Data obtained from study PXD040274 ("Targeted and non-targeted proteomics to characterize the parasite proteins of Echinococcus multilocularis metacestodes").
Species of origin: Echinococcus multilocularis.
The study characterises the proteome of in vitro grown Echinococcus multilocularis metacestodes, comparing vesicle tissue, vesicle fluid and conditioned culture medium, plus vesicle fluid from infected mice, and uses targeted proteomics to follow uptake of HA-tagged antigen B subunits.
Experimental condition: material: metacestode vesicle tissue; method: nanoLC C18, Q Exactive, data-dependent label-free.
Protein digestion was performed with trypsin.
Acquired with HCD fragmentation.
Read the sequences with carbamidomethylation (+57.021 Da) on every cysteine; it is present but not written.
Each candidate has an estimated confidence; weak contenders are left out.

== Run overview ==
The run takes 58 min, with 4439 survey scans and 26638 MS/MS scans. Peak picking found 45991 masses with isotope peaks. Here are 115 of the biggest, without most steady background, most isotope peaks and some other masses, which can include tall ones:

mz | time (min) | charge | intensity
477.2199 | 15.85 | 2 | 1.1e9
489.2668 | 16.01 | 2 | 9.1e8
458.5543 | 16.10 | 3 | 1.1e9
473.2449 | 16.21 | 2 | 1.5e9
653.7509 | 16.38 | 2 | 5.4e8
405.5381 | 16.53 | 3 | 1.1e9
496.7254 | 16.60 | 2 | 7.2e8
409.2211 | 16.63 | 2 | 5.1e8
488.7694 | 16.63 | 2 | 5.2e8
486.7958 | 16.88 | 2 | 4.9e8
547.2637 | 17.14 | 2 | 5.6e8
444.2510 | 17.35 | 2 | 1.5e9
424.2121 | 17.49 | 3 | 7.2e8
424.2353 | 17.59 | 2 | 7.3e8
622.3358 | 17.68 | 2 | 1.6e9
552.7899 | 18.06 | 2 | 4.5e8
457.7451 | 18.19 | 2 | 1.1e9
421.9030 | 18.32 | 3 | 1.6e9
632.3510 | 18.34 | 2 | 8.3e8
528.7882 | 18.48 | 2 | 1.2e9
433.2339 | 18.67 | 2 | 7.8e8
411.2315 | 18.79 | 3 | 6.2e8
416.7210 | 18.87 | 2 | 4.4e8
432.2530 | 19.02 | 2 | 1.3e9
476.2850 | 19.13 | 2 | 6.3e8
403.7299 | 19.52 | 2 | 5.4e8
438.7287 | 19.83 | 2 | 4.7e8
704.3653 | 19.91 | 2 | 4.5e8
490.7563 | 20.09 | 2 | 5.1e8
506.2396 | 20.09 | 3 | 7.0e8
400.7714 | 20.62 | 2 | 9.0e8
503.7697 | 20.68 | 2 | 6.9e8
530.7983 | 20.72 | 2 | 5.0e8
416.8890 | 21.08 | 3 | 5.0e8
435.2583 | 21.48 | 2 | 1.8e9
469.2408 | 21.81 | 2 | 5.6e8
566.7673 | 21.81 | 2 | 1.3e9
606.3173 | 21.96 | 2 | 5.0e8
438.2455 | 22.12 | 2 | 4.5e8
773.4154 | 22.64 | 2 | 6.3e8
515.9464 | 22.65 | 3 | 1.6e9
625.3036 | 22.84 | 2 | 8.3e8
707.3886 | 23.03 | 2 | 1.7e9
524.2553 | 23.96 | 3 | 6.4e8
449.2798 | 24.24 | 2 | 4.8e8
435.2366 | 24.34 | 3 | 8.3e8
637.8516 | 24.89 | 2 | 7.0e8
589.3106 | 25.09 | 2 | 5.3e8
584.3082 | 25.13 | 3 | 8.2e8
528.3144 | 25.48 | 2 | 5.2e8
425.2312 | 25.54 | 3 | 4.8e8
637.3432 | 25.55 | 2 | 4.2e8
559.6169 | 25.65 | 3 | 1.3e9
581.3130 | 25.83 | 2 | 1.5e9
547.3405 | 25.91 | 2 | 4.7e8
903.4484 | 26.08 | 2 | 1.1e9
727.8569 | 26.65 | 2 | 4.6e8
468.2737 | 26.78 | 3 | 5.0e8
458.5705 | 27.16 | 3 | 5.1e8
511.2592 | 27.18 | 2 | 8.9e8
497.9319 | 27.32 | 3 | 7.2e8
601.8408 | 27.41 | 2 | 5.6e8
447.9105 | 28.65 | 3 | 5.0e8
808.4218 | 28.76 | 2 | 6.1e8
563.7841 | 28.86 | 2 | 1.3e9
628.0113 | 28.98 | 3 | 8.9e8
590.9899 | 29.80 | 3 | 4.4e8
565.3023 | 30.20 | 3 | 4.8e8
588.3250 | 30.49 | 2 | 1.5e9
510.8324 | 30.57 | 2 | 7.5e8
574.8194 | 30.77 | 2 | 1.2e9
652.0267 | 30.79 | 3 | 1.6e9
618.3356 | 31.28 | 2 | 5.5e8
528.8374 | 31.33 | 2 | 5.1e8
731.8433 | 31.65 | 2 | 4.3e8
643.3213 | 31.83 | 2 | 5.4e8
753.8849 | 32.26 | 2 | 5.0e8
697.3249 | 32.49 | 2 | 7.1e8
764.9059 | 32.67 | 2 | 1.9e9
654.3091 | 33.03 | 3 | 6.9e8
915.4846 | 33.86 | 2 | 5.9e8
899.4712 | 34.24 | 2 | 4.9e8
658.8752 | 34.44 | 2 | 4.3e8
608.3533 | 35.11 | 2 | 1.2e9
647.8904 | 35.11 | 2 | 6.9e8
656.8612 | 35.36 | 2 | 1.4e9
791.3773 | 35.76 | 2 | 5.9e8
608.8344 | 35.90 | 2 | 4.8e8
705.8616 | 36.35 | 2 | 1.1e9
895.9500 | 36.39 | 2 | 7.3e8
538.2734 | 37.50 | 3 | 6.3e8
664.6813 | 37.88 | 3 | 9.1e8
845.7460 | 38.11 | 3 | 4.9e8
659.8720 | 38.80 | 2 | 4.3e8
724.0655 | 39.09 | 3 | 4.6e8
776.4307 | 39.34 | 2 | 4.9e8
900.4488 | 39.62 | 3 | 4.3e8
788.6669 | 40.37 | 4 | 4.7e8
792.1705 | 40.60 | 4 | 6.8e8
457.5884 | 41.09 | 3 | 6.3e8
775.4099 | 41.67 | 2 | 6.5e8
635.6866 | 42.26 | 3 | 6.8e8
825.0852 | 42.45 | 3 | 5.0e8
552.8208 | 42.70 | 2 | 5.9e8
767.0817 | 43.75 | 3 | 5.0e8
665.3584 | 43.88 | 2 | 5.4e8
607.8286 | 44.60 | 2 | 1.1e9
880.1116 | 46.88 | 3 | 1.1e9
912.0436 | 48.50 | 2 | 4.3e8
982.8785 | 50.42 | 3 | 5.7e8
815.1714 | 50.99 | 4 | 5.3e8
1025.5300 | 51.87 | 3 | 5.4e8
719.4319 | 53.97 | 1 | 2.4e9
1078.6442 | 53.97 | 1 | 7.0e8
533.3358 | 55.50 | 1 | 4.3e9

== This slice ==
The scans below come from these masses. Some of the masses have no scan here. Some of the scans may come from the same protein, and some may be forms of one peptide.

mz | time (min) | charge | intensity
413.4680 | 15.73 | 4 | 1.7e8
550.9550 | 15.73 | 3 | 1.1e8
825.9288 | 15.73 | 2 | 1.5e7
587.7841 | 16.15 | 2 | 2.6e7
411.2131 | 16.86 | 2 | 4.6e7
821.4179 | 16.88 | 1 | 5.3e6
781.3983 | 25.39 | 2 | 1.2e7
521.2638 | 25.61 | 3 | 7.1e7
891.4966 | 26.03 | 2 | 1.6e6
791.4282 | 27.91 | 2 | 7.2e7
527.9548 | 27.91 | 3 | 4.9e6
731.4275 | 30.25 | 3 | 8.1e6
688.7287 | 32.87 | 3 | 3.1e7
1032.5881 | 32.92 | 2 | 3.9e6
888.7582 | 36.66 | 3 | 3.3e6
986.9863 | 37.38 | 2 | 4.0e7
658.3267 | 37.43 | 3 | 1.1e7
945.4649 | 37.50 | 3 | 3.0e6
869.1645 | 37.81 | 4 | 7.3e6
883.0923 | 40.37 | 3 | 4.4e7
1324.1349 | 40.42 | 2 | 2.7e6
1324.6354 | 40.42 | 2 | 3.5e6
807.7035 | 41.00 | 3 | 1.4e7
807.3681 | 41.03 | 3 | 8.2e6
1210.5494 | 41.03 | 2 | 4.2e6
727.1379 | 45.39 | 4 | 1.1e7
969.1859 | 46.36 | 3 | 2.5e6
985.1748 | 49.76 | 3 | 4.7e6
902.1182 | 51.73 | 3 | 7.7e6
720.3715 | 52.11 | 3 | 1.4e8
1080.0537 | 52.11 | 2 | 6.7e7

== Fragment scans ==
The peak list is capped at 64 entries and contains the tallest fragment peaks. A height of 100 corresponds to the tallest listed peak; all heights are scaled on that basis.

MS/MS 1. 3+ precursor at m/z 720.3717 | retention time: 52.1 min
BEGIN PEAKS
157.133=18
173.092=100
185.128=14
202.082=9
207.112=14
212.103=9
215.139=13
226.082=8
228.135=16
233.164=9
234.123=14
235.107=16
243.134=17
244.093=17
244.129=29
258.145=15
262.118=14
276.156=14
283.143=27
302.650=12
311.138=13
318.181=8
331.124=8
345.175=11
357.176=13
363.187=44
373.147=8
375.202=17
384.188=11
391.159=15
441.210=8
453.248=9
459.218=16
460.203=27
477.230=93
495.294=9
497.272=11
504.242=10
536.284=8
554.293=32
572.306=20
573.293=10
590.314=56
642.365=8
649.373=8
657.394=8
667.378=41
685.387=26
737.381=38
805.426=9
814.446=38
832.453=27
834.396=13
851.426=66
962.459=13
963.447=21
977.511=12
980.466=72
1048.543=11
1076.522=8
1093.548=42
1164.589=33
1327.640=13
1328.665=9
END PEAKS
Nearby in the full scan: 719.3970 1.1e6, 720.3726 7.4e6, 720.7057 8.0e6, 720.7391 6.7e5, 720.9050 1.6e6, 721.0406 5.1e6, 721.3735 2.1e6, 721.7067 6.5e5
Peaks accounted for: b2 (173.092), y4 (477.230), y8 (980.466), y7 (851.426), y5 (590.314), y3 (363.187), y9 (1093.548), b8-H2O (667.378), b9-H2O (814.446), y6 (737.381), y10 (1164.589), b7-H2O (554.293), b3 (244.129), FY-CO internal (283.143), y4-NH3 (460.203), b9 (832.453), b8 (685.387), y8-NH3 (963.447), b7 (572.306), AL-CO internal (157.133), NFI internal (375.202), EN internal (244.093), LE internal (243.134), IN internal (228.135), YA internal (235.107), y4-H2O (459.218), y2-H2O (258.145), ENF internal (391.159), NF internal (262.118), AL internal (185.128), y2 (276.156), NF-CO internal (234.123), YA-CO internal (207.112), y8-H2O (962.459), LE-CO internal (215.139), FY internal (311.138), LEN internal (357.176), y11 (1327.640), y7-NH3 (834.396), b10-H2O (977.511), b6-H2O (497.272), b11-H2O (1048.543), b5-H2O (384.188), b4 (345.175), y5-NH3 (573.293), LENF internal (504.242), NS internal (202.082), ENF-H2O internal (373.147), GLF internal (318.181), y9-NH3 (1076.522), a8 (657.394), NSE internal (331.124), EN-H2O internal (226.082)
Rank 1: TAATGLGLFYALENFINSEK [98%]

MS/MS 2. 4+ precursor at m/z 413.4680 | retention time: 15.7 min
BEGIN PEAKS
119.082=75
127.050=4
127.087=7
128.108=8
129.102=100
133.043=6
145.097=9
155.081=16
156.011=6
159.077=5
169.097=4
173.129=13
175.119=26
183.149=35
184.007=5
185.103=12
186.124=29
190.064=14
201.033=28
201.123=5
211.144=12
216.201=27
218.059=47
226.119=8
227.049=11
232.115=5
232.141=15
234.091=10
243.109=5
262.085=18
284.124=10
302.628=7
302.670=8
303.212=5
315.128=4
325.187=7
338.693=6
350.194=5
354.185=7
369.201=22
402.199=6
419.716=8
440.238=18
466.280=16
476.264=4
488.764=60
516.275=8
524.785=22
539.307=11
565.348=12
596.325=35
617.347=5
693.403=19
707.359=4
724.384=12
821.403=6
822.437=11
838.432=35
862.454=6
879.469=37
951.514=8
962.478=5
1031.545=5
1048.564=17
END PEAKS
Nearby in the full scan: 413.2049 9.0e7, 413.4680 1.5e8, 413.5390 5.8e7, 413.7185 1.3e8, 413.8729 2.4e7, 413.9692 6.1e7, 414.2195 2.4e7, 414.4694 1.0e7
Peaks accounted for: b2 (218.059), y6 (596.325), y8 (838.432), y1 (175.119), y3 (369.201), y10^2+ (524.785), y10 (1048.564), y2 (232.141), a2 (190.064), y3^2+ (185.103), y7 (724.384), y5 (539.307), y10-NH3^2+ (516.275), y8^2+ (419.716), y9 (951.514), PIN internal (325.187), y7-NH3^2+ (354.185), y8-NH3 (821.403), immonium C(cam) (133.043), y12^2+ (617.347), QGG internal (243.109), y10^3+ (350.194), y10-NH3 (1031.545), y7-NH3 (707.359), y9^2+ (476.264)
Rank 1: GCVTGKPINQGGIHGR [99%]
Probable second peptide in the scan: TCPGEQVYKR, 3+, precursor 413.21. Ions: b2 (262.085), y2 (303.212), y3 (466.280), y4 (565.348), y5 (693.403), y7 (879.469)

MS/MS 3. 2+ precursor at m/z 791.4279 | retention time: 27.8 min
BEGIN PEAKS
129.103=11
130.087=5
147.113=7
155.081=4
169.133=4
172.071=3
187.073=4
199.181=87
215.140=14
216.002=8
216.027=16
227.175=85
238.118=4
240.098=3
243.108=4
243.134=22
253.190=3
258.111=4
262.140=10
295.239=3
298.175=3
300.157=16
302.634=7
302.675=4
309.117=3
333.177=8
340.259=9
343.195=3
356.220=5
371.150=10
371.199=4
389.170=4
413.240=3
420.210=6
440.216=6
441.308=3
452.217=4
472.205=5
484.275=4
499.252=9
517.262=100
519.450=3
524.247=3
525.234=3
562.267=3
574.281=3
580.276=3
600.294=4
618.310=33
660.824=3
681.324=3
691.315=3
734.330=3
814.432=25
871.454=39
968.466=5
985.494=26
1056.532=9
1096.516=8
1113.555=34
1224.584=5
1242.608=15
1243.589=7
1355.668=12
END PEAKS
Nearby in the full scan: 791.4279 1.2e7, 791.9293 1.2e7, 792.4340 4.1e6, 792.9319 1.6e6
Peaks accounted for: y5 (517.262), a2 (199.181), b2 (227.175), y9 (871.454), y12 (1113.555), y6 (618.310), y10 (985.494), y8 (814.432), LE internal (243.134), LEG internal (300.157), y13 (1242.608), LE-CO internal (215.140), y1-H2O (129.103), y2 (262.140), y5-H2O (499.252), y11 (1056.532), b3 (340.259), y3 (333.177), y1 (147.113), y4 (420.210), y1-NH3 (130.087), y10-NH3 (968.466), y13-H2O (1224.584), ILE internal (356.220), GAN internal (243.108), EGA internal (258.111), EG internal (187.073), y6-H2O (600.294), GP internal (155.081), PVT internal (298.175), EGA-H2O internal (240.098), NG internal (172.071), ILEG internal (413.240)
Rank 1: LILEGANGPVTPSADK [99%]

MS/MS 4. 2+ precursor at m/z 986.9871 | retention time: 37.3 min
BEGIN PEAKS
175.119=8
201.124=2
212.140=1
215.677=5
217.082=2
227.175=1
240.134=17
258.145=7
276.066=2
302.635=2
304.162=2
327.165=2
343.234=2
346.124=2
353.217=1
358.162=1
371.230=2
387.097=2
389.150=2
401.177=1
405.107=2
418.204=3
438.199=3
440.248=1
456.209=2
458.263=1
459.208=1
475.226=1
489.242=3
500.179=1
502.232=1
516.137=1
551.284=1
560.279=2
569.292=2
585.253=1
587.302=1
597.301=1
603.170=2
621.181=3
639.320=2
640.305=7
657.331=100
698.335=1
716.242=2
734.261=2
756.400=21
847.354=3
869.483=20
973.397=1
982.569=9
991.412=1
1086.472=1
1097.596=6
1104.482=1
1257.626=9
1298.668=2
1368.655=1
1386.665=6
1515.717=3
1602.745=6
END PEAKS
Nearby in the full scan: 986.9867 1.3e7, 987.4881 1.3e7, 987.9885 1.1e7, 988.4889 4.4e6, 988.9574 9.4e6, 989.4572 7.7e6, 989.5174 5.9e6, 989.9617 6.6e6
Peaks accounted for: y6 (657.331), y7 (756.400), y8 (869.483), b3-H2O (240.134), y11 (1257.626), y9 (982.569), y1 (175.119), y6-NH3 (640.305), b3 (258.145), y12 (1386.665), y10 (1097.596), y14 (1602.745), y4 (489.242), y13 (1515.717), y3 (418.204), b4 (371.230), SL internal (201.124), CDI internal (389.150), y5 (560.279), ECD internal (405.107), SEE internal (346.124), b6-H2O (569.292), a4 (343.234), SE internal (217.082), ECD-H2O internal (387.097), y6-H2O (639.320), y2 (304.162), CD internal (276.066), b9 (991.412), b5 (458.263), CDIL internal (502.232), y12-H2O (1368.655), b7-H2O (698.335), b9-H2O (973.397), b10 (1104.482), LL internal (227.175), b5-H2O (440.248), y3-NH3 (401.177), LSEE internal (459.208), b4-H2O (353.217), b6 (587.302), b10-H2O (1086.472)
Rank 1: GSLLSEECDILVPAANER [99%]

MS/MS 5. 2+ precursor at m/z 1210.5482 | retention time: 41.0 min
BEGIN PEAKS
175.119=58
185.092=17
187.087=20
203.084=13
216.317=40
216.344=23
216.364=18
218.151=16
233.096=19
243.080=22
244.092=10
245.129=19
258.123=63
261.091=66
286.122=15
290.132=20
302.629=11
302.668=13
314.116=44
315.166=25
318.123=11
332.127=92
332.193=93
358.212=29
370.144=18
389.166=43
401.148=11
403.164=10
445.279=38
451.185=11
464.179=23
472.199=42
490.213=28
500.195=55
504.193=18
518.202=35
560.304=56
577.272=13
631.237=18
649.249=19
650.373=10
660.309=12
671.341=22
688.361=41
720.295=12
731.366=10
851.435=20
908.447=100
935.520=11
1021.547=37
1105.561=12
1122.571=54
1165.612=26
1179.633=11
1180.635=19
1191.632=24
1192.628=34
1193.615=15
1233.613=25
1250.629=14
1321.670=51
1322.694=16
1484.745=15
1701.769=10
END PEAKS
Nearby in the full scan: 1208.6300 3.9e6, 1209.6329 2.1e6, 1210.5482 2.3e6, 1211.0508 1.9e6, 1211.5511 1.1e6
Peaks accounted for: y8 (908.447), y3 (332.193), b3 (332.127), b2 (261.091), AW internal (258.123), y5 (560.304), b4-H2O (500.195), y10 (1122.571), y12 (1321.670), b3-H2O (314.116), MAW internal (389.166), y6 (688.361), y4 (445.279), y9 (1021.547), b4 (518.202), a4 (490.213), y11-NH3 (1233.613), y3-NH3 (315.166), GYQD internal (464.179), y6-NH3 (671.341), b2-H2O (243.080), y7 (851.435), a2 (233.096), b5 (649.249), WMAD internal (504.193), b5-H2O (631.237), y2 (218.151), y13 (1484.745), y11 (1250.629), MA internal (203.084), y10-NH3 (1105.561), b6 (720.295), ADTY internal (451.185), QD internal (244.092)
Rank 1: EMAWMADTYAQTLGYQDINAK [99%]

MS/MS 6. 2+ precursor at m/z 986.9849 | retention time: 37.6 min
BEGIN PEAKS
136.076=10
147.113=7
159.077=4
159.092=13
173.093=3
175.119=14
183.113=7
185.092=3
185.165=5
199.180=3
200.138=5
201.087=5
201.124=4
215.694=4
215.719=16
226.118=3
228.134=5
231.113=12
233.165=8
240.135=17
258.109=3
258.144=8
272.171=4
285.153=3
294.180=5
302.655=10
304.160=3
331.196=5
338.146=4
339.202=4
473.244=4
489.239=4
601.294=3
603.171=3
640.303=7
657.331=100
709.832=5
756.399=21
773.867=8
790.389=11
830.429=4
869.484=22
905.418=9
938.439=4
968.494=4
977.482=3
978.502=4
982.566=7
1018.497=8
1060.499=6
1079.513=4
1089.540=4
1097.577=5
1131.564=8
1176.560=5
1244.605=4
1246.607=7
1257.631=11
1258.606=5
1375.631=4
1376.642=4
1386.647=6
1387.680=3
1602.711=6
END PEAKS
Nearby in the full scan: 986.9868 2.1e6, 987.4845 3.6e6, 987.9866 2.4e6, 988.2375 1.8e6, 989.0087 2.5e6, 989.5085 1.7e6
Same precursor as scan 4 and at about the same time. Recurring here: scan 4's y6, y7, y8, y9, y10, y11, y12 and y14.
Peaks accounted for: y6 (657.331), y8 (869.484), y7 (756.399), b3-H2O (240.135), y1 (175.119), y11 (1257.631), b3 (258.144), y9 (982.566), SL-H2O internal (183.113), y6-NH3 (640.303), y12 (1386.647), y14 (1602.711), y10 (1097.577), y4 (489.239), SL internal (201.124), VPAA internal (339.202), y2 (304.160)
Rank 1: GSLLSEECDILVPAANER [99%]

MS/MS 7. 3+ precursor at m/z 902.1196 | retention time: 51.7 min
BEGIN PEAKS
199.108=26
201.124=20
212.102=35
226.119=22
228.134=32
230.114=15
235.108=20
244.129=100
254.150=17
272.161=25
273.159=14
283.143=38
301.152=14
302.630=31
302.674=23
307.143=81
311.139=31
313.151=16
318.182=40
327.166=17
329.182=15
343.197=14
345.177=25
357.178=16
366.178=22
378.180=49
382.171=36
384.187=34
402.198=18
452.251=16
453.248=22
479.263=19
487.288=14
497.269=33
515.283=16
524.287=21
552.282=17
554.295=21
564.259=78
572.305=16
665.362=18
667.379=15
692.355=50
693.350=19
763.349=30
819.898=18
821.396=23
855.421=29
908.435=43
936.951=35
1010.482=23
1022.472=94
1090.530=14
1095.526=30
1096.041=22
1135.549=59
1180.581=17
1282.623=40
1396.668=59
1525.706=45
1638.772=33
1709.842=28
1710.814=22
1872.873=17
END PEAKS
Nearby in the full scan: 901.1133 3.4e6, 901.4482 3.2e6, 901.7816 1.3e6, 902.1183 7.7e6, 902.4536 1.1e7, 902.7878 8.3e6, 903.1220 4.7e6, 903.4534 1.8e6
Relative to scan 1, the neutral mass is about 545.24 Da heavier. The peaks in common include scan 1's b3, b4 and b7. Moved by the same mass: scan 1's y2 to 821.396 (y6 here), y3 to 908.435 (y7 here), y4 to 1022.472 (y8 here), y5 to 1135.549 (y9 here), y6 to 1282.623 (y10 here).
Peaks accounted for: b3 (244.129), y8 (1022.472), y2 (307.143), y4 (564.259), y9 (1135.549), y11 (1396.668), y5 (692.355), y3 (378.180), y12 (1525.706), y7 (908.435), y10 (1282.623), GLF internal (318.182), FY-CO internal (283.143), y15^2+ (936.951), ATG-H2O internal (212.102), b5-H2O (384.187), b6-H2O (497.269), IN internal (228.134), FY internal (311.139), y18^2+ (1095.526), y12^2+ (763.349), y14^2+ (855.421), y14 (1709.842), TGL internal (272.161), b4 (345.177), y16^2+ (1010.482), y6 (821.396), b3-H2O (226.119), b7-H2O (554.295), YA internal (235.108), y13^2+ (819.898), b5 (402.198), y15 (1872.873), y20^2+ (1180.581), b4-H2O (327.166), TGL-H2O internal (254.150), LEN internal (357.178), b7 (572.305), b6 (515.283), ATG internal (230.114), TGLG internal (329.182), b8-H2O (667.379), ATGL internal (343.197), a6 (487.288), AATG internal (301.152)
Rank 1: TAATGLGLFYALENFINSEKWACK [99%]

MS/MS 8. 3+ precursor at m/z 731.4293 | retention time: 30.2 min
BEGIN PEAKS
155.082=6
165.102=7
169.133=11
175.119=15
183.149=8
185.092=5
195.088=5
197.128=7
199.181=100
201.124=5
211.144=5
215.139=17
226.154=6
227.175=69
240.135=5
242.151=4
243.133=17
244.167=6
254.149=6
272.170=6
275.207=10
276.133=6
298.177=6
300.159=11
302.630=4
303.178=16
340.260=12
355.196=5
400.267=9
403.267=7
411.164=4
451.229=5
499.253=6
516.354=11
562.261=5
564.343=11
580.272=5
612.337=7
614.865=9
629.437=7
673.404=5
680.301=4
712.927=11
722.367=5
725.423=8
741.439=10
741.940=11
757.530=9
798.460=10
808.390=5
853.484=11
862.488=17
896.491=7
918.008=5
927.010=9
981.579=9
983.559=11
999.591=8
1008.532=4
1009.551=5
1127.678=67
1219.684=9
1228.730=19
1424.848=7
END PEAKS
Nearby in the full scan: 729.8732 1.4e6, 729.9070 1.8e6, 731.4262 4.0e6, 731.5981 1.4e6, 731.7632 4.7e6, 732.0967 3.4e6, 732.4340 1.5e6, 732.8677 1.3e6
Compared with scan 3, the neutral mass is about 610.42 Da heavier. Shared peaks include scan 3's b2 and b3. Shifted by that mass: scan 3's y1 to 757.530 (y6 here), y5 to 1127.678 (y10 here), y6 to 1228.730 (y11 here), y8 to 1424.848 (y13 here).
Peaks accounted for: a2 (199.181), b2 (227.175), y10 (1127.678), y11 (1228.730), LE internal (243.133), LE-CO internal (215.139), y17^2+ (862.488), b3 (340.260), y17-H2O^2+ (853.484), y10^2+ (564.343), y19^2+ (983.559), PV-CO internal (169.133), y4 (516.354), y13^2+ (712.927), y14^2+ 13C (741.940), y15^2+ (798.460), y2 (275.207), y14^2+ (741.439), y18^2+ (927.010), y6 (757.530), y11^2+ (614.865), precursor-H2O^3+ (725.423), y13 (1424.848), PV internal (197.128), PSADKI internal (612.337), y3 (403.267), y5 (629.437), PVT internal (298.177), GP internal (155.082), GPV internal (254.149), PSADK internal (499.253), y18-H2O^2+ (918.008), PS internal (185.092), VT internal (201.124), GPVT internal (355.196), LQ internal (242.151)
Rank 1: LILEGANGPVTPSADKILQKK [99%]

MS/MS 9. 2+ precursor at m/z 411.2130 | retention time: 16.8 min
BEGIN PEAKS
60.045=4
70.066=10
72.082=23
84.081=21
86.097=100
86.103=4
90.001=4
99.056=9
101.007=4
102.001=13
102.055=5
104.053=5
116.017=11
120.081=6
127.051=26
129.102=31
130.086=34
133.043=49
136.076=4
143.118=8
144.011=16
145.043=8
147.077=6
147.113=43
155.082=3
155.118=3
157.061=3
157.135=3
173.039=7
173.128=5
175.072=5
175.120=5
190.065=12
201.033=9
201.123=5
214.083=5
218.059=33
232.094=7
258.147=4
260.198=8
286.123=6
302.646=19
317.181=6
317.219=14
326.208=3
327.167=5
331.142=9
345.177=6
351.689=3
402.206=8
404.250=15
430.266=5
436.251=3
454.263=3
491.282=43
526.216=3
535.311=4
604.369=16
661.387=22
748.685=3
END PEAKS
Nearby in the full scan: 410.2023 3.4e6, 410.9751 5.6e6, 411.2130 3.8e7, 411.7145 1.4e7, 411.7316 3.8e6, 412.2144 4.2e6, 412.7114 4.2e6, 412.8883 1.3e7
Peaks accounted for: immonium L/I (86.097), a1 (133.043), y1 (147.113), y5 (491.282), y1-NH3 (130.086), b2 (218.059), y1-H2O (129.102), y7 (661.387), immonium K-NH3 (84.081), y6 (604.369), y4 (404.250), y3 (317.219), a2 (190.065), b3 (331.142), precursor-H2O^2+ (402.206), y2 (260.198), SSG internal (232.094), SS-CO internal (147.077), GLSS internal (345.177), LS internal (201.123), LS-CO internal (173.128), SS internal (175.072), SSG-H2O internal (214.083), GLS internal (258.147), immonium S (60.045), SS-H2O internal (157.061)
Rank 1: CGLSSGIK [99%]

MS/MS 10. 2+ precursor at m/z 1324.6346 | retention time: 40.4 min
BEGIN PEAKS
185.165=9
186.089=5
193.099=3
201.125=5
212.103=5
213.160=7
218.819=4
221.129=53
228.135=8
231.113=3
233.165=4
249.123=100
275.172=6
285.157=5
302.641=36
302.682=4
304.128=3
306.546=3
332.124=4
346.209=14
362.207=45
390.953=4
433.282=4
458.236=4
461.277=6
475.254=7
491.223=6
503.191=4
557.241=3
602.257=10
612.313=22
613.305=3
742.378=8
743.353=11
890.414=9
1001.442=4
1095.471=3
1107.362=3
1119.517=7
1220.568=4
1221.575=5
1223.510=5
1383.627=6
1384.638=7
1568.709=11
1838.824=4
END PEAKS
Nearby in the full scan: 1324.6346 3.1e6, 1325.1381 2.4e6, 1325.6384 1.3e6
Peaks accounted for: b2 (249.123), a2 (221.129), b3 (362.207), y6 (612.313), y4 (346.209), y14 (1568.709), y7 (743.353), y8 (890.414), IV-CO internal (185.165), VQ internal (228.135), IV internal (213.160), y10 (1119.517), y5 (475.254), y12 13C (1384.638), y12 (1383.627), b4 (461.277), y3 (275.172), VQG internal (285.157), y11 13C (1221.575), QG internal (186.089), y2-NH3 (201.125), a4 (433.282), y11 (1220.568), y17 (1838.824), y18^2+ (1001.442), b2-H2O (231.113)
Rank 1: TFIVQGYGNVGQYTTQFMHEAGAK picked at isotope +1 [98%]

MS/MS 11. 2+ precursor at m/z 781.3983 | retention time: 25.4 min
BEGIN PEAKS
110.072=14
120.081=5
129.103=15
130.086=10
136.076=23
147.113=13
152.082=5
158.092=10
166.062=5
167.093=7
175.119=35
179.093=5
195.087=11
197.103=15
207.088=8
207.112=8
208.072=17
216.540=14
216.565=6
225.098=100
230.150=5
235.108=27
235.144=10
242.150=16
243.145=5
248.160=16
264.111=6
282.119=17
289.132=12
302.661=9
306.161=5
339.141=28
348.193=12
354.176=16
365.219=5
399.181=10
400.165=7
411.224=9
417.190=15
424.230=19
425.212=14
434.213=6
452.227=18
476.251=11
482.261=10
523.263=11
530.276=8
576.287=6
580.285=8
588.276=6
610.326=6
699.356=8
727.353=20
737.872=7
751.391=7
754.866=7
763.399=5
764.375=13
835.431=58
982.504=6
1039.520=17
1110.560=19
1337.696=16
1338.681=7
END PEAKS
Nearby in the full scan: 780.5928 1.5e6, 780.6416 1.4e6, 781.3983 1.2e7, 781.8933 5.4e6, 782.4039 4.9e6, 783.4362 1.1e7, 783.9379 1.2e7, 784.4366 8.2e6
Peaks accounted for: b2 (225.098), y8 (835.431), b4 (339.141), AY internal (235.108), immonium Y (136.076), b8 (727.353), a5 (424.230), y11 (1110.560), b5 (452.227), b3 (282.119), y10 (1039.520), PGAQ internal (354.176), GIA internal (242.150), y14 (1337.696), y2 (248.160), a2 (197.103), y1-H2O (129.103), immonium H (110.072), PGAQA internal (425.212), y1 (147.113), HG internal (195.087), b6 (523.263), y1-NH3 (130.086), y4 (482.261), y3 (411.224), AY-CO internal (207.112), b7 (580.285), b2-H2O (207.088), a8 (699.356), HG-CO internal (167.093), y15^2+ (737.872), b5-H2O (434.213), PGAQAY internal (588.276), b3-H2O (264.111), b13^2+ (576.287), y9 (982.504), y5 (610.326), y2-H2O (230.150), immonium F (120.081)
Rank 1: SHGGIAGFPGAQAYTK [90%]

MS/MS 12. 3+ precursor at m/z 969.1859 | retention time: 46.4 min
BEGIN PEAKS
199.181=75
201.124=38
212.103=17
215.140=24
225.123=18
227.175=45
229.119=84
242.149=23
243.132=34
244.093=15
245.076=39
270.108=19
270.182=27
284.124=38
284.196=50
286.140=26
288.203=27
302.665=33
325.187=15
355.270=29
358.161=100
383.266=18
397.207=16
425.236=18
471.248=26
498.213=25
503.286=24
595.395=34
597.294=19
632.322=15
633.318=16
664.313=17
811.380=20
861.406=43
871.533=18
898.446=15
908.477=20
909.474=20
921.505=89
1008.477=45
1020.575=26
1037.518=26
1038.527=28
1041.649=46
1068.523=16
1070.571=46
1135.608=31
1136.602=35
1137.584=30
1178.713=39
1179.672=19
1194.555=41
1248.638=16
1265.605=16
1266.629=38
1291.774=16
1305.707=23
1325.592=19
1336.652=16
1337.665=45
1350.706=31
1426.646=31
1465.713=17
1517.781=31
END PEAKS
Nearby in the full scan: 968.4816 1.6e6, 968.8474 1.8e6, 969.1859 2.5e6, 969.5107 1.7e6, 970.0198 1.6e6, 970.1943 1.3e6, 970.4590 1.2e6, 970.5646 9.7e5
Peaks accounted for: y8 (921.505), a2 (199.181), b3 (284.196), b2 (227.175), y10 13C (1136.602), y10 (1135.608), y14 (1517.781), a4 (355.270), y9 (1020.575), y12 (1305.707), b4 (383.266)
Rank 1: LIGVLELDGSIYNPDGIDVPSLDAYKK picked at isotope +1 [80%]; alternatively LIGVLELDGSIYN(deam)PDGIDVPSLDAYKK [10%]

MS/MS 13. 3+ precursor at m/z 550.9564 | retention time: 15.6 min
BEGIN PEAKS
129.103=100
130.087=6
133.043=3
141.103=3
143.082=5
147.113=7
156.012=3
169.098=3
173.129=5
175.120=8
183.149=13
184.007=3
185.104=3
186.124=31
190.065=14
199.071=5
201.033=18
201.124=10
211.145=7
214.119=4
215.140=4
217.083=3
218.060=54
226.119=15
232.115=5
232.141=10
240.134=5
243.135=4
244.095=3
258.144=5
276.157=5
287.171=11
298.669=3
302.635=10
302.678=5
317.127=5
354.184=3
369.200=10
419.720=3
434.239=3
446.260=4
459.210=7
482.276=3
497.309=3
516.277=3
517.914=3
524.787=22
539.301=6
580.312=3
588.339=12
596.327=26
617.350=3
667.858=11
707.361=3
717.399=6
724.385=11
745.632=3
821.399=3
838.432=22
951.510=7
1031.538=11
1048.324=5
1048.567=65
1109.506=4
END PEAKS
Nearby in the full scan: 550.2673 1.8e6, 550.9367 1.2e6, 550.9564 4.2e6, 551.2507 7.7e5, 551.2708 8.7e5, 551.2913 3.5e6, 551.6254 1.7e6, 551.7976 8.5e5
The same neutral mass as scan 2, at another charge and at about the same time. The peaks in common include scan 2's y6, y7, y8, y8^2+, y9, y10, y10^2+ and y12^2+.
Peaks accounted for: y10 (1048.567), b2 (218.060), GK internal (186.124), y6 (596.327), y10^2+ (524.787), y8 (838.432), a2 (190.065), PI-CO internal (183.149), y7 (724.385), TGK internal (287.171), y13^2+ (667.858), y10-NH3 (1031.538), y3 (369.200), y2 (232.141), VT internal (201.124), y1 (175.120), y9 (951.510), PI internal (211.145), y5 (539.301), y14^2+ (717.399), VTG internal (258.144), VT-CO internal (173.129), VTG-H2O internal (240.134), b3 (317.127), y8^2+ (419.720), y12^2+ (617.350), y8-NH3 (821.399), y11-NH3^2+ (580.312), y3^2+ (185.104), y7-NH3 (707.361), y6^2+ (298.669), y10-NH3^2+ (516.277), y7-NH3^2+ (354.184), immonium C(cam) (133.043), y4 (482.276)
Rank 1: GCVTGKPINQGGIHGR [99%]

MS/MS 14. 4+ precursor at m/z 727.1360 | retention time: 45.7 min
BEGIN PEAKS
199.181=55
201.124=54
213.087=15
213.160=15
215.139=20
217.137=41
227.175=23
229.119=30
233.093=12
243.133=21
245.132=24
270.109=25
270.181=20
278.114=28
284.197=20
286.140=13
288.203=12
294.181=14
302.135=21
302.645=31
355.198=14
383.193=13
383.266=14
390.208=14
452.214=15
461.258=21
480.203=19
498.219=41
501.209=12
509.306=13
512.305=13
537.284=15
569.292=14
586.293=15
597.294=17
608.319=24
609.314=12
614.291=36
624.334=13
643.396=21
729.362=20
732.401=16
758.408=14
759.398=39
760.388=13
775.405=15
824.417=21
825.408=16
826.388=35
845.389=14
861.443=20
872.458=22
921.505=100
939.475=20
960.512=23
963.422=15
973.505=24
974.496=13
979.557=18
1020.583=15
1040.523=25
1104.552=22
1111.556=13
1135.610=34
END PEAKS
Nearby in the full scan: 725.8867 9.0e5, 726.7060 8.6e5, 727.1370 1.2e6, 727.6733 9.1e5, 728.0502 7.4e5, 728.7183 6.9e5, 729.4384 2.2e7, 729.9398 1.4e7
Peaks accounted for: y8 (921.505), a2 (199.181), PDGID internal (498.219), y14^2+ (759.398), y10 (1135.610), PDG internal (270.109), b2 (227.175), y8^2+ (461.258), b3 (284.197), IGV internal (270.181), b10-H2O (979.557), y9 (1020.583), b4 (383.266), y4 (509.306), LDG internal (286.140), PDGI internal (383.193), y5 (624.334)
Rank 1: LIGVLELDGSIYNPDGIDVPSLDAYKK picked at isotope +1 [80%]; alternatively LIGVLELDGSIYN(deam)PDGIDVPSLDAYKK [5%]

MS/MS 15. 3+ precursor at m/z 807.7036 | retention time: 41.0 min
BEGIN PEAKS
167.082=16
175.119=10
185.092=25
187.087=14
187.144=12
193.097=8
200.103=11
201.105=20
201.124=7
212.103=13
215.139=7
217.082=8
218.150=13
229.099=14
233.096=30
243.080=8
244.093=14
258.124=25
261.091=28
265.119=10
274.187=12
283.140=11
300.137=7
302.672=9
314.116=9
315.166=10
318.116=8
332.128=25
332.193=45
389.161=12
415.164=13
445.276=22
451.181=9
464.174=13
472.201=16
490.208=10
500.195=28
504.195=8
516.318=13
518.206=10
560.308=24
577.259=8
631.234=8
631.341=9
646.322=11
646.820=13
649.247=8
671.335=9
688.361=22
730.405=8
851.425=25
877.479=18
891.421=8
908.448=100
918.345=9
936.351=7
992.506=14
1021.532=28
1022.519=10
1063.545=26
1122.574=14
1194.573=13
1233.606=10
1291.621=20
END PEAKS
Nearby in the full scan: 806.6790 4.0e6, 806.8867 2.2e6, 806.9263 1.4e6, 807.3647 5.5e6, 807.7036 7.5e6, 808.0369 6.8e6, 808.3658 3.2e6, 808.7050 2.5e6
Peaks accounted for: y8 (908.448), y3 (332.193), a2 (233.096), b4-H2O (500.195), b2 (261.091), y9 (1021.532), y7 (851.425), AW internal (258.124), b3 (332.128), y5 (560.308), y4 (445.276), y6 (688.361), y10 (1122.574), QD internal (244.093), y2 (218.150), GYQD internal (464.174), TL-CO internal (187.144), MAW internal (389.161), AQ internal (200.103), b4 (518.206), y3-NH3 (315.166), a4 (490.208), TY internal (265.119), y11-NH3 (1233.606), b8-H2O (918.345), y6-NH3 (671.335), b3-H2O (314.116), ADTY internal (451.181), DT internal (217.082), b2-H2O (243.080), b5 (649.247), b5-H2O (631.234), y8-NH3 (891.421), b8 (936.351), TL internal (215.139), y2-NH3 (201.124)
Rank 1: EMAWMADTYAQTLGYQDINAK picked at isotope +1 [99%]

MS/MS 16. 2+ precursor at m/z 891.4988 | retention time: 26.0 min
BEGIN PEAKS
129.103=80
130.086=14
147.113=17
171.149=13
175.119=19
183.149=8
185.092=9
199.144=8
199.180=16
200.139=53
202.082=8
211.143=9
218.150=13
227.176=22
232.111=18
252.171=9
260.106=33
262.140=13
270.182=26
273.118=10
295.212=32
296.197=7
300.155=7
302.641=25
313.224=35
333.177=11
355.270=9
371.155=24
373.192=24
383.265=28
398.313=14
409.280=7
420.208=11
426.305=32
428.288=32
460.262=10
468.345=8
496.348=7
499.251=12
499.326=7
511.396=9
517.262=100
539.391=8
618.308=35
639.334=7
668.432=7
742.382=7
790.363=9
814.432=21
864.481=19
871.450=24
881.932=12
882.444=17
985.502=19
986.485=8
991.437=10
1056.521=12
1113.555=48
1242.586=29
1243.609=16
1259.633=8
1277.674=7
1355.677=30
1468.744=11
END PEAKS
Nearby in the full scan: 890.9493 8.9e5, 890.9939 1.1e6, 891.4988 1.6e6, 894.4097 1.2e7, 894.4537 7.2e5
Peaks accounted for: y5 (517.262), y1-H2O (129.103), b2 (200.139), y12 (1113.555), y6 (618.308), b3 (313.224), b3-H2O (295.212), b4 (426.305), y14 (1355.677), y13 (1242.586), y9 (871.450), PSAD internal (371.155), LI internal (227.176), y8 (814.432), y10 (985.502), y1 (147.113), LI-CO internal (199.180), y1-NH3 (130.086), a4 (398.313), y2 (262.140), y11 (1056.521), y5-H2O (499.251), y15 (1468.744), y4 (420.208), y3 (333.177), a5 (511.396), KLI internal (355.270), PS internal (185.092), b5 (539.391), LEG internal (300.155), b6 (668.432), b4-NH3 (409.280), b3-NH3 (296.197)
Rank 1: AKLILEGANGPVTPSADK picked at isotope +1 [99%]

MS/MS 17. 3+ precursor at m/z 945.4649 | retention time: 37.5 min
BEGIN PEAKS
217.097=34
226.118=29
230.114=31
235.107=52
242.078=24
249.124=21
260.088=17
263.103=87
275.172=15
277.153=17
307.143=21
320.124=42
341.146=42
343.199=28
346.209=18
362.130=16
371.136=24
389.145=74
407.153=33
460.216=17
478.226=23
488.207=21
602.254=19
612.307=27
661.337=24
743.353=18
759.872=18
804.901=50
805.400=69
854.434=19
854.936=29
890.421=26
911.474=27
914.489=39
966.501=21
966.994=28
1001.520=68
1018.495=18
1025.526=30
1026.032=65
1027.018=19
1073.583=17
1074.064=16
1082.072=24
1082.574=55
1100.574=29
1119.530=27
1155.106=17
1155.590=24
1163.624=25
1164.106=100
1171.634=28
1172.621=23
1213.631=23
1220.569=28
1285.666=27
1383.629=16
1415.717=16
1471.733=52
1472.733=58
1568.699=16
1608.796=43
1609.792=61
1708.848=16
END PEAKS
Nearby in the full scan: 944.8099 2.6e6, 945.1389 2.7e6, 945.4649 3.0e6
Peaks accounted for: y11 (1220.569), y6 (612.307), y10 (1119.530), y8 (890.421), b13^2+ (661.337), y4 (346.209), y9 (1018.495), y7 (743.353), y14 (1568.699), y12 (1383.629), y3 (275.172)
Rank 1: GKTFIVQGYGNVGQYTTQFMHEAGAK picked at isotope +2 [85%]

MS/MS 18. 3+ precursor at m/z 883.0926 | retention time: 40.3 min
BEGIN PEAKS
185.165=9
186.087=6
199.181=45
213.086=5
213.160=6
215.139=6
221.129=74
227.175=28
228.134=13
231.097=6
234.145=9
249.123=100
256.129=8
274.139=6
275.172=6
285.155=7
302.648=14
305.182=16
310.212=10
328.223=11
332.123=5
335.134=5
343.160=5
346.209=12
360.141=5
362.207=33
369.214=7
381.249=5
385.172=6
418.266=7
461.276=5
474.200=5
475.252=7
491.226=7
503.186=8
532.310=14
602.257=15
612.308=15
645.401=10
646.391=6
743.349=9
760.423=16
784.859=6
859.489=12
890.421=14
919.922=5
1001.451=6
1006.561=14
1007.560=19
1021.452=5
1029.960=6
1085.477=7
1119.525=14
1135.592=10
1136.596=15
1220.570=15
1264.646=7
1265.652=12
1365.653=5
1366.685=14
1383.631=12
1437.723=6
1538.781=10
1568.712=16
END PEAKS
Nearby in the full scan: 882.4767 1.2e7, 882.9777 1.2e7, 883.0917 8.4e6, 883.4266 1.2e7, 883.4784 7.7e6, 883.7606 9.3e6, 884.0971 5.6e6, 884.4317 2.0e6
Peaks accounted for: b2 (249.123), a2 (221.129), b3 (362.207), y14 (1568.712), y6 (612.308), y11 (1220.570), y10 (1119.525), y8 (890.421), VQ internal (228.134), y4 (346.209), y12 (1383.631), y7 (743.349), IV-CO internal (185.165), y20-NH3^2+ (1085.477), y5 (475.252), VQG internal (285.155), b12 (1264.646), y3 (275.172), y14^2+ (784.859), y19^2+ (1029.960), y18^2+ (1001.451), QG internal (186.087), IV internal (213.160), b4 (461.276), y19-NH3^2+ (1021.452), YGN internal (335.134), y17^2+ (919.922)
Rank 1: TFIVQGYGNVGQYTTQFMHEAGAK [99%]
Probable second peptide in the scan: IITATEEFVDINIASK, 2+, precursor 882.48. Ions: b2 (227.175), y2 (234.145), y3 (305.182), b3 (328.223), y4 (418.266), y5 (532.310), y7 (760.423), y8 (859.489), y9 (1006.561), y10 (1135.592)

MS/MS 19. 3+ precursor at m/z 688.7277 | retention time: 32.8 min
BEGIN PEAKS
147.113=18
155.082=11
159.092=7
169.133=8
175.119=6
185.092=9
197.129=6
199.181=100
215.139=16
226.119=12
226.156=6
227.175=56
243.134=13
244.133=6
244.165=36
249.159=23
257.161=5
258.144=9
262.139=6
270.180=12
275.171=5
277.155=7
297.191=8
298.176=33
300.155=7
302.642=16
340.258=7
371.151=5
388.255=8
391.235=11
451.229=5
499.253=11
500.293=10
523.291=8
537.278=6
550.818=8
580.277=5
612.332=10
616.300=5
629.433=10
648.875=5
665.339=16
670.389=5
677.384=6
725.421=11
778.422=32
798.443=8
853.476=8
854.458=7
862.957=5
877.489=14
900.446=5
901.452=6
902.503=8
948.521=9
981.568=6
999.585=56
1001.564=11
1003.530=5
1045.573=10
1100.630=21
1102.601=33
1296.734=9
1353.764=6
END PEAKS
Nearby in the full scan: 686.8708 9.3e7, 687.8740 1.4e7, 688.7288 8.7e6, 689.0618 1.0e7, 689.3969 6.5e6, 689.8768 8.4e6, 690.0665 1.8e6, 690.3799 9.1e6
Compared with scan 8, this peptide measures about 128.10 Da lighter. Recurring here: that scan's b2 and b3. Shifted by that mass, divided by the ion's charge: scan 8's y4 to 388.255 (y3 here), y6 to 629.433 (y5 here), y10 to 999.585 (y9 here), y10^2+ to 500.293 (y9^2+ here), y11 to 1100.630 (y10 here).
Peaks accounted for: a2 (199.181), y9 (999.585), b2 (227.175), PVT internal (298.176), y10 (1100.630), y1 (147.113), LE-CO internal (215.139), LE internal (243.134), GP internal (155.082), PSADK internal (499.253), y9^2+ (500.293), PSADKI internal (612.332), y5 (629.433), y2-NH3 (258.144), y12 (1296.734), PS internal (185.092), y16^2+ (798.443), y3 (388.255), y10^2+ (550.818), PV-CO internal (169.133), LEG internal (300.155), y17-NH3^2+ (854.458), b3 (340.258), y13 (1353.764), y9-H2O (981.568), PV internal (197.129), y13^2+ (677.384), y12^2+ (648.875), y2 (275.171), y17^2+ (862.957), y2-H2O (257.161)
Rank 1: LILEGANGPVTPSADKILQK [99%]

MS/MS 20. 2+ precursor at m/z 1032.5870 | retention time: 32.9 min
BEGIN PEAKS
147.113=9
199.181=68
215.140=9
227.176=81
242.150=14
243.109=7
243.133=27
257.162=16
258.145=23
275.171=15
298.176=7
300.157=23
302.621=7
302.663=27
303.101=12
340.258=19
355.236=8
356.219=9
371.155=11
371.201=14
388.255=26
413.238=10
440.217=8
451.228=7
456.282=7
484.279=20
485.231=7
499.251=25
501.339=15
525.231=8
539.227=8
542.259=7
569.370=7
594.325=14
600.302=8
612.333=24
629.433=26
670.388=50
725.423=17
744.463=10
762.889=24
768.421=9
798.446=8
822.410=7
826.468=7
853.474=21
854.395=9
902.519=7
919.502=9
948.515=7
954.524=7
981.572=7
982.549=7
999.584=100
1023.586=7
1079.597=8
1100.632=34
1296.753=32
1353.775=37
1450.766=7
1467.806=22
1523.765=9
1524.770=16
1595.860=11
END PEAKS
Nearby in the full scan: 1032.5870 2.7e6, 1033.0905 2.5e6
The same neutral mass as scan 19, in a different charge state and at about the same time. Shared peaks include scan 19's y2, y3, y5, y9, y10, y12, y13 and y16^2+.
Peaks accounted for: y9 (999.584), b2 (227.176), a2 (199.181), y13 (1353.775), y10 (1100.632), y12 (1296.753), LE internal (243.133), y5 (629.433), y3 (388.255), PSADK internal (499.251), PSADKI internal (612.333), y2-NH3 (258.145), LEG internal (300.157), y14 (1467.806), b3 (340.258), y2-H2O (257.162), y2 (275.171), y4 (501.339), LQ internal (242.150), y16 (1595.860), PSAD internal (371.155), y6 (744.463), ILEG internal (413.238), y1 (147.113), y18^2+ (919.502), ILE internal (356.219), b8 (768.421), LE-CO internal (215.140), y16^2+ (798.446), ILQ internal (355.236), y9-H2O (981.572), GAN internal (243.109), y9-NH3 (982.549), y8 (902.519), PVT internal (298.176), precursor-H2O^2+ (1023.586)
Rank 1: LILEGANGPVTPSADKILQK [99%]

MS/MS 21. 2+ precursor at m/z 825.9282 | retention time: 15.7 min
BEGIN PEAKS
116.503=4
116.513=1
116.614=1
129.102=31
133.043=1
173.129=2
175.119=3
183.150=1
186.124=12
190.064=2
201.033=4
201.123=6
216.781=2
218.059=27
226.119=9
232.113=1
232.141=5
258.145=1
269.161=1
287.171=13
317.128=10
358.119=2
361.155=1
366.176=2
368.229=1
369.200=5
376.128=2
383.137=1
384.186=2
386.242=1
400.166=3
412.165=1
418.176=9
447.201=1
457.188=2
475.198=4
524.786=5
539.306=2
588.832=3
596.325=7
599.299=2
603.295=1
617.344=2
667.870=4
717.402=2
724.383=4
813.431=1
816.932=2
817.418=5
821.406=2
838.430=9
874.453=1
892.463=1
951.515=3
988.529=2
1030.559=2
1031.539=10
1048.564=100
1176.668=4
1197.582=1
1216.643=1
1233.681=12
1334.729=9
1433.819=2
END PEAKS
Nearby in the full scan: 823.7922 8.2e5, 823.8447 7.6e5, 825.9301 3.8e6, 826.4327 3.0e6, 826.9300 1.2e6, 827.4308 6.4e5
The same neutral mass as scan 2, in a different charge state and at about the same time. The peaks in common include scan 2's y5, y6, y7, y8, y9, y10, y10^2+ and y12^2+.
Peaks accounted for: y10 (1048.564), b2 (218.059), TGK internal (287.171), GK internal (186.124), y12 (1233.681), b3 (317.128), y10-NH3 (1031.539), y13 (1334.729), y8 (838.430), b4 (418.176), y6 (596.325), VT internal (201.123), y3 (369.200), y2 (232.141), y10^2+ (524.786), precursor-NH3^2+ (817.418), y13^2+ (667.870), b5 (475.198), y7 (724.383), y11 (1176.668), y11^2+ (588.832), y9 (951.515), b4-H2O (400.166), y1 (175.119), b5-H2O (457.188), y12^2+ (617.344), precursor-H2O^2+ (816.932), a2 (190.064), y5 (539.306), VT-CO internal (173.129), y8-NH3 (821.406), y14^2+ (717.402), VTG internal (258.145), b6 (603.295), TGK-H2O internal (269.161), VTGK internal (386.242), CVT internal (361.155), a5 (447.201), y12-NH3 (1216.643), immonium C(cam) (133.043), b8 (813.431)
Rank 1: GCVTGKPINQGGIHGR [99%]

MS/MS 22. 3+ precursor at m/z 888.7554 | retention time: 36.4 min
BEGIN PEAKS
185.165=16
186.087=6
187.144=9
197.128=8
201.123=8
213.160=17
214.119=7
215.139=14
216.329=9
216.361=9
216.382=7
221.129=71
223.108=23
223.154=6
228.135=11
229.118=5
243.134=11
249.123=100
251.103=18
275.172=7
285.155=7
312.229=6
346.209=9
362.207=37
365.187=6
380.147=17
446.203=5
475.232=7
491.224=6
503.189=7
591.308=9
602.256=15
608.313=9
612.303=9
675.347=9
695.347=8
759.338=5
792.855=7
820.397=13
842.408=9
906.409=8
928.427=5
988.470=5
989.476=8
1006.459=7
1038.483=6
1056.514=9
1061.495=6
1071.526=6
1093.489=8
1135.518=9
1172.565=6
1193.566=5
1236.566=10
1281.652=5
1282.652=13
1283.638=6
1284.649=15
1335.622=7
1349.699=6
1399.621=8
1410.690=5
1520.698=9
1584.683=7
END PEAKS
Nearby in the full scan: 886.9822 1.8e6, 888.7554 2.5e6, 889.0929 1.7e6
Peaks accounted for: b2 (249.123), a2 (221.129), b3 (362.207), IV internal (213.160), IV-CO internal (185.165), VQ internal (228.135), y11 (1236.566), y6 (612.303), y8-CH4SO (842.408), y4 (346.209), y10 (1135.518), y20-NH3^2+ (1093.489), y2-NH3 (201.123), y8 (906.409), y12 (1399.621), y7-CH4SO (695.347), y14^2+ (792.855), NV internal (214.119), y12-CH4SO (1335.622), y14 (1584.683), VQG internal (285.155), y3 (275.172), QG internal (186.087), y10-CH4SO (1071.526), y11-CH4SO (1172.565), b13-NH3 (1410.690), y7 (759.338)
Rank 1: TFIVQGYGNVGQYTTQFM(ox)HEAGAK picked at isotope +1 [50%]; alternatively TFIVQGYGN(deam)VGQYTTQFM(ox)HEAGAK [45%]

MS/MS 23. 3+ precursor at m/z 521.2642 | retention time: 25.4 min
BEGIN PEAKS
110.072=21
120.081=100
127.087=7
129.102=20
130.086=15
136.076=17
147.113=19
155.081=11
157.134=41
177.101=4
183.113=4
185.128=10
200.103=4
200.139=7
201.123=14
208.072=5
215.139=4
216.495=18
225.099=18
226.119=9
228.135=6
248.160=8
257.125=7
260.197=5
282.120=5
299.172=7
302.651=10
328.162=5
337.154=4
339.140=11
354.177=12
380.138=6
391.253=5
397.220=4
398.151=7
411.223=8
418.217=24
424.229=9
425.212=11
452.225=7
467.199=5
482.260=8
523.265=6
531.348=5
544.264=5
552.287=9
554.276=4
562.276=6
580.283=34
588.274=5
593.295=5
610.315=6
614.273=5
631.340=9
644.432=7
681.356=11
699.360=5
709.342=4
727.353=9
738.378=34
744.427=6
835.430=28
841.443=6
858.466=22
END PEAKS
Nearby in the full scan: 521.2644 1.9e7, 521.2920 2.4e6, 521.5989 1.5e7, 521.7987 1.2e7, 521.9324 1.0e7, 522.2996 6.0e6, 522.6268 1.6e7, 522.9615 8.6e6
Same neutral mass as scan 11, at another charge and at about the same time. The peaks in common include scan 11's b7, b8, y1, y2, y3, y4, y5 and y8.
Peaks accounted for: immonium F (120.081), IA-CO internal (157.134), b7 (580.283), y7 (738.378), y8 (835.430), y8^2+ (418.217), immonium H (110.072), y1-H2O (129.102), y1 (147.113), b2 (225.099), immonium Y (136.076), y1-NH3 (130.086), PGAQ internal (354.177), PG internal (155.081), b4 (339.140), y6 (681.356), PGAQA internal (425.212), IA internal (185.128), b8 (727.353), a5 (424.229), PGA internal (226.119), a7 (552.287), y2 (248.160), y4 (482.260), y3 (411.223), GGIA internal (299.172), b5 (452.225), GAQ internal (257.125), PG-CO internal (127.087), GGI internal (228.135), b6 (523.265), y5 (610.315), b7-H2O (562.276), GAQA internal (328.162), b3 (282.120), y5-NH3 (593.295), PGAQAY internal (588.274), a8 (699.360), b8-H2O (709.342), AQ internal (200.103)
Rank 1: SHGGIAGFPGAQAYTK [99%]

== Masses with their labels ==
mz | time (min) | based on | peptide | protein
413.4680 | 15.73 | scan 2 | GCVTGKPINQGGIHGR | Glutamate dehydrogenase (A0A068Y8H1)
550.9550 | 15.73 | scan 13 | GCVTGKPINQGGIHGR | Glutamate dehydrogenase (A0A068Y8H1)
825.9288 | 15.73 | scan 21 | GCVTGKPINQGGIHGR | Glutamate dehydrogenase (A0A068Y8H1)
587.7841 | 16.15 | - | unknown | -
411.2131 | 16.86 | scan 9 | CGLSSGIK | Glutamate dehydrogenase (A0A068Y8H1)
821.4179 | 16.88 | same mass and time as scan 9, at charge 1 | CGLSSGIK | Glutamate dehydrogenase (A0A068Y8H1)
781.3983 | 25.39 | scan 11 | SHGGIAGFPGAQAYTK | Glutamate dehydrogenase (A0A068Y8H1)
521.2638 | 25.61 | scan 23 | SHGGIAGFPGAQAYTK | Glutamate dehydrogenase (A0A068Y8H1)
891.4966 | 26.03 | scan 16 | AKLILEGANGPVTPSADK picked at isotope +1 | Glutamate dehydrogenase (A0A068Y8H1)
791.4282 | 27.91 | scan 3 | LILEGANGPVTPSADK | Glutamate dehydrogenase (A0A068Y8H1)
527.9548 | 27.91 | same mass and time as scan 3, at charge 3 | LILEGANGPVTPSADK | Glutamate dehydrogenase (A0A068Y8H1)
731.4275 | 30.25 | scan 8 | LILEGANGPVTPSADKILQKK | Glutamate dehydrogenase (A0A068Y8H1)
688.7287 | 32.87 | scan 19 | LILEGANGPVTPSADKILQK | Glutamate dehydrogenase (A0A068Y8H1)
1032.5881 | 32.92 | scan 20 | LILEGANGPVTPSADKILQK | Glutamate dehydrogenase (A0A068Y8H1)
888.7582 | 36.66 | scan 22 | TFIVQGYGNVGQYTTQFM(ox)HEAGAK picked at isotope +1 (uncertain) | Glutamate dehydrogenase (A0A068Y8H1)
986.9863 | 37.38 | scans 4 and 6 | GSLLSEECDILVPAANER | Glutamate dehydrogenase (A0A068Y8H1)
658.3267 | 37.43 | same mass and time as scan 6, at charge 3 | GSLLSEECDILVPAANER | Glutamate dehydrogenase (A0A068Y8H1)
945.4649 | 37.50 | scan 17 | GKTFIVQGYGNVGQYTTQFMHEAGAK picked at isotope +2 | Glutamate dehydrogenase (A0A068Y8H1)
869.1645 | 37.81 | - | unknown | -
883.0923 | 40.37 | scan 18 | TFIVQGYGNVGQYTTQFMHEAGAK | Glutamate dehydrogenase (A0A068Y8H1)
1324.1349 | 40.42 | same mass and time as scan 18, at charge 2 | TFIVQGYGNVGQYTTQFMHEAGAK | Glutamate dehydrogenase (A0A068Y8H1)
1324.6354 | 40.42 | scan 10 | TFIVQGYGNVGQYTTQFMHEAGAK picked at isotope +1 | Glutamate dehydrogenase (A0A068Y8H1)
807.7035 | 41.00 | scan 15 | EMAWMADTYAQTLGYQDINAK picked at isotope +1 | Glutamate dehydrogenase (A0A068Y8H1)
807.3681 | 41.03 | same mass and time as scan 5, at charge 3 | EMAWMADTYAQTLGYQDINAK | Glutamate dehydrogenase (A0A068Y8H1)
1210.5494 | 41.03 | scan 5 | EMAWMADTYAQTLGYQDINAK | Glutamate dehydrogenase (A0A068Y8H1)
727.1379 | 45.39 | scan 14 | LIGVLELDGSIYNPDGIDVPSLDAYKK picked at isotope +1 (uncertain) | Glutamate dehydrogenase (A0A068Y8H1)
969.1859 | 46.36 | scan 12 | LIGVLELDGSIYNPDGIDVPSLDAYKK picked at isotope +1 (uncertain) | Glutamate dehydrogenase (A0A068Y8H1)
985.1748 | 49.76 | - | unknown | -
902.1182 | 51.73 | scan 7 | TAATGLGLFYALENFINSEKWACK | Glutamate dehydrogenase (A0A068Y8H1)
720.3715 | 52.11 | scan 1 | TAATGLGLFYALENFINSEK | Glutamate dehydrogenase (A0A068Y8H1)
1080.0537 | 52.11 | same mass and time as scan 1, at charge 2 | TAATGLGLFYALENFINSEK | Glutamate dehydrogenase (A0A068Y8H1)

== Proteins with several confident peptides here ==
- Scans 1, 2, 3, 4, 5, 6, 7, 8, 9, 10, 11, 12, 13, 14, 15, 16, 17, 18, 19, 20, 21, 22 and 23: 14 peptides of Glutamate dehydrogenase (A0A068Y8H1). These scans cover residues 198-353 and 365-387 of its 522 residues.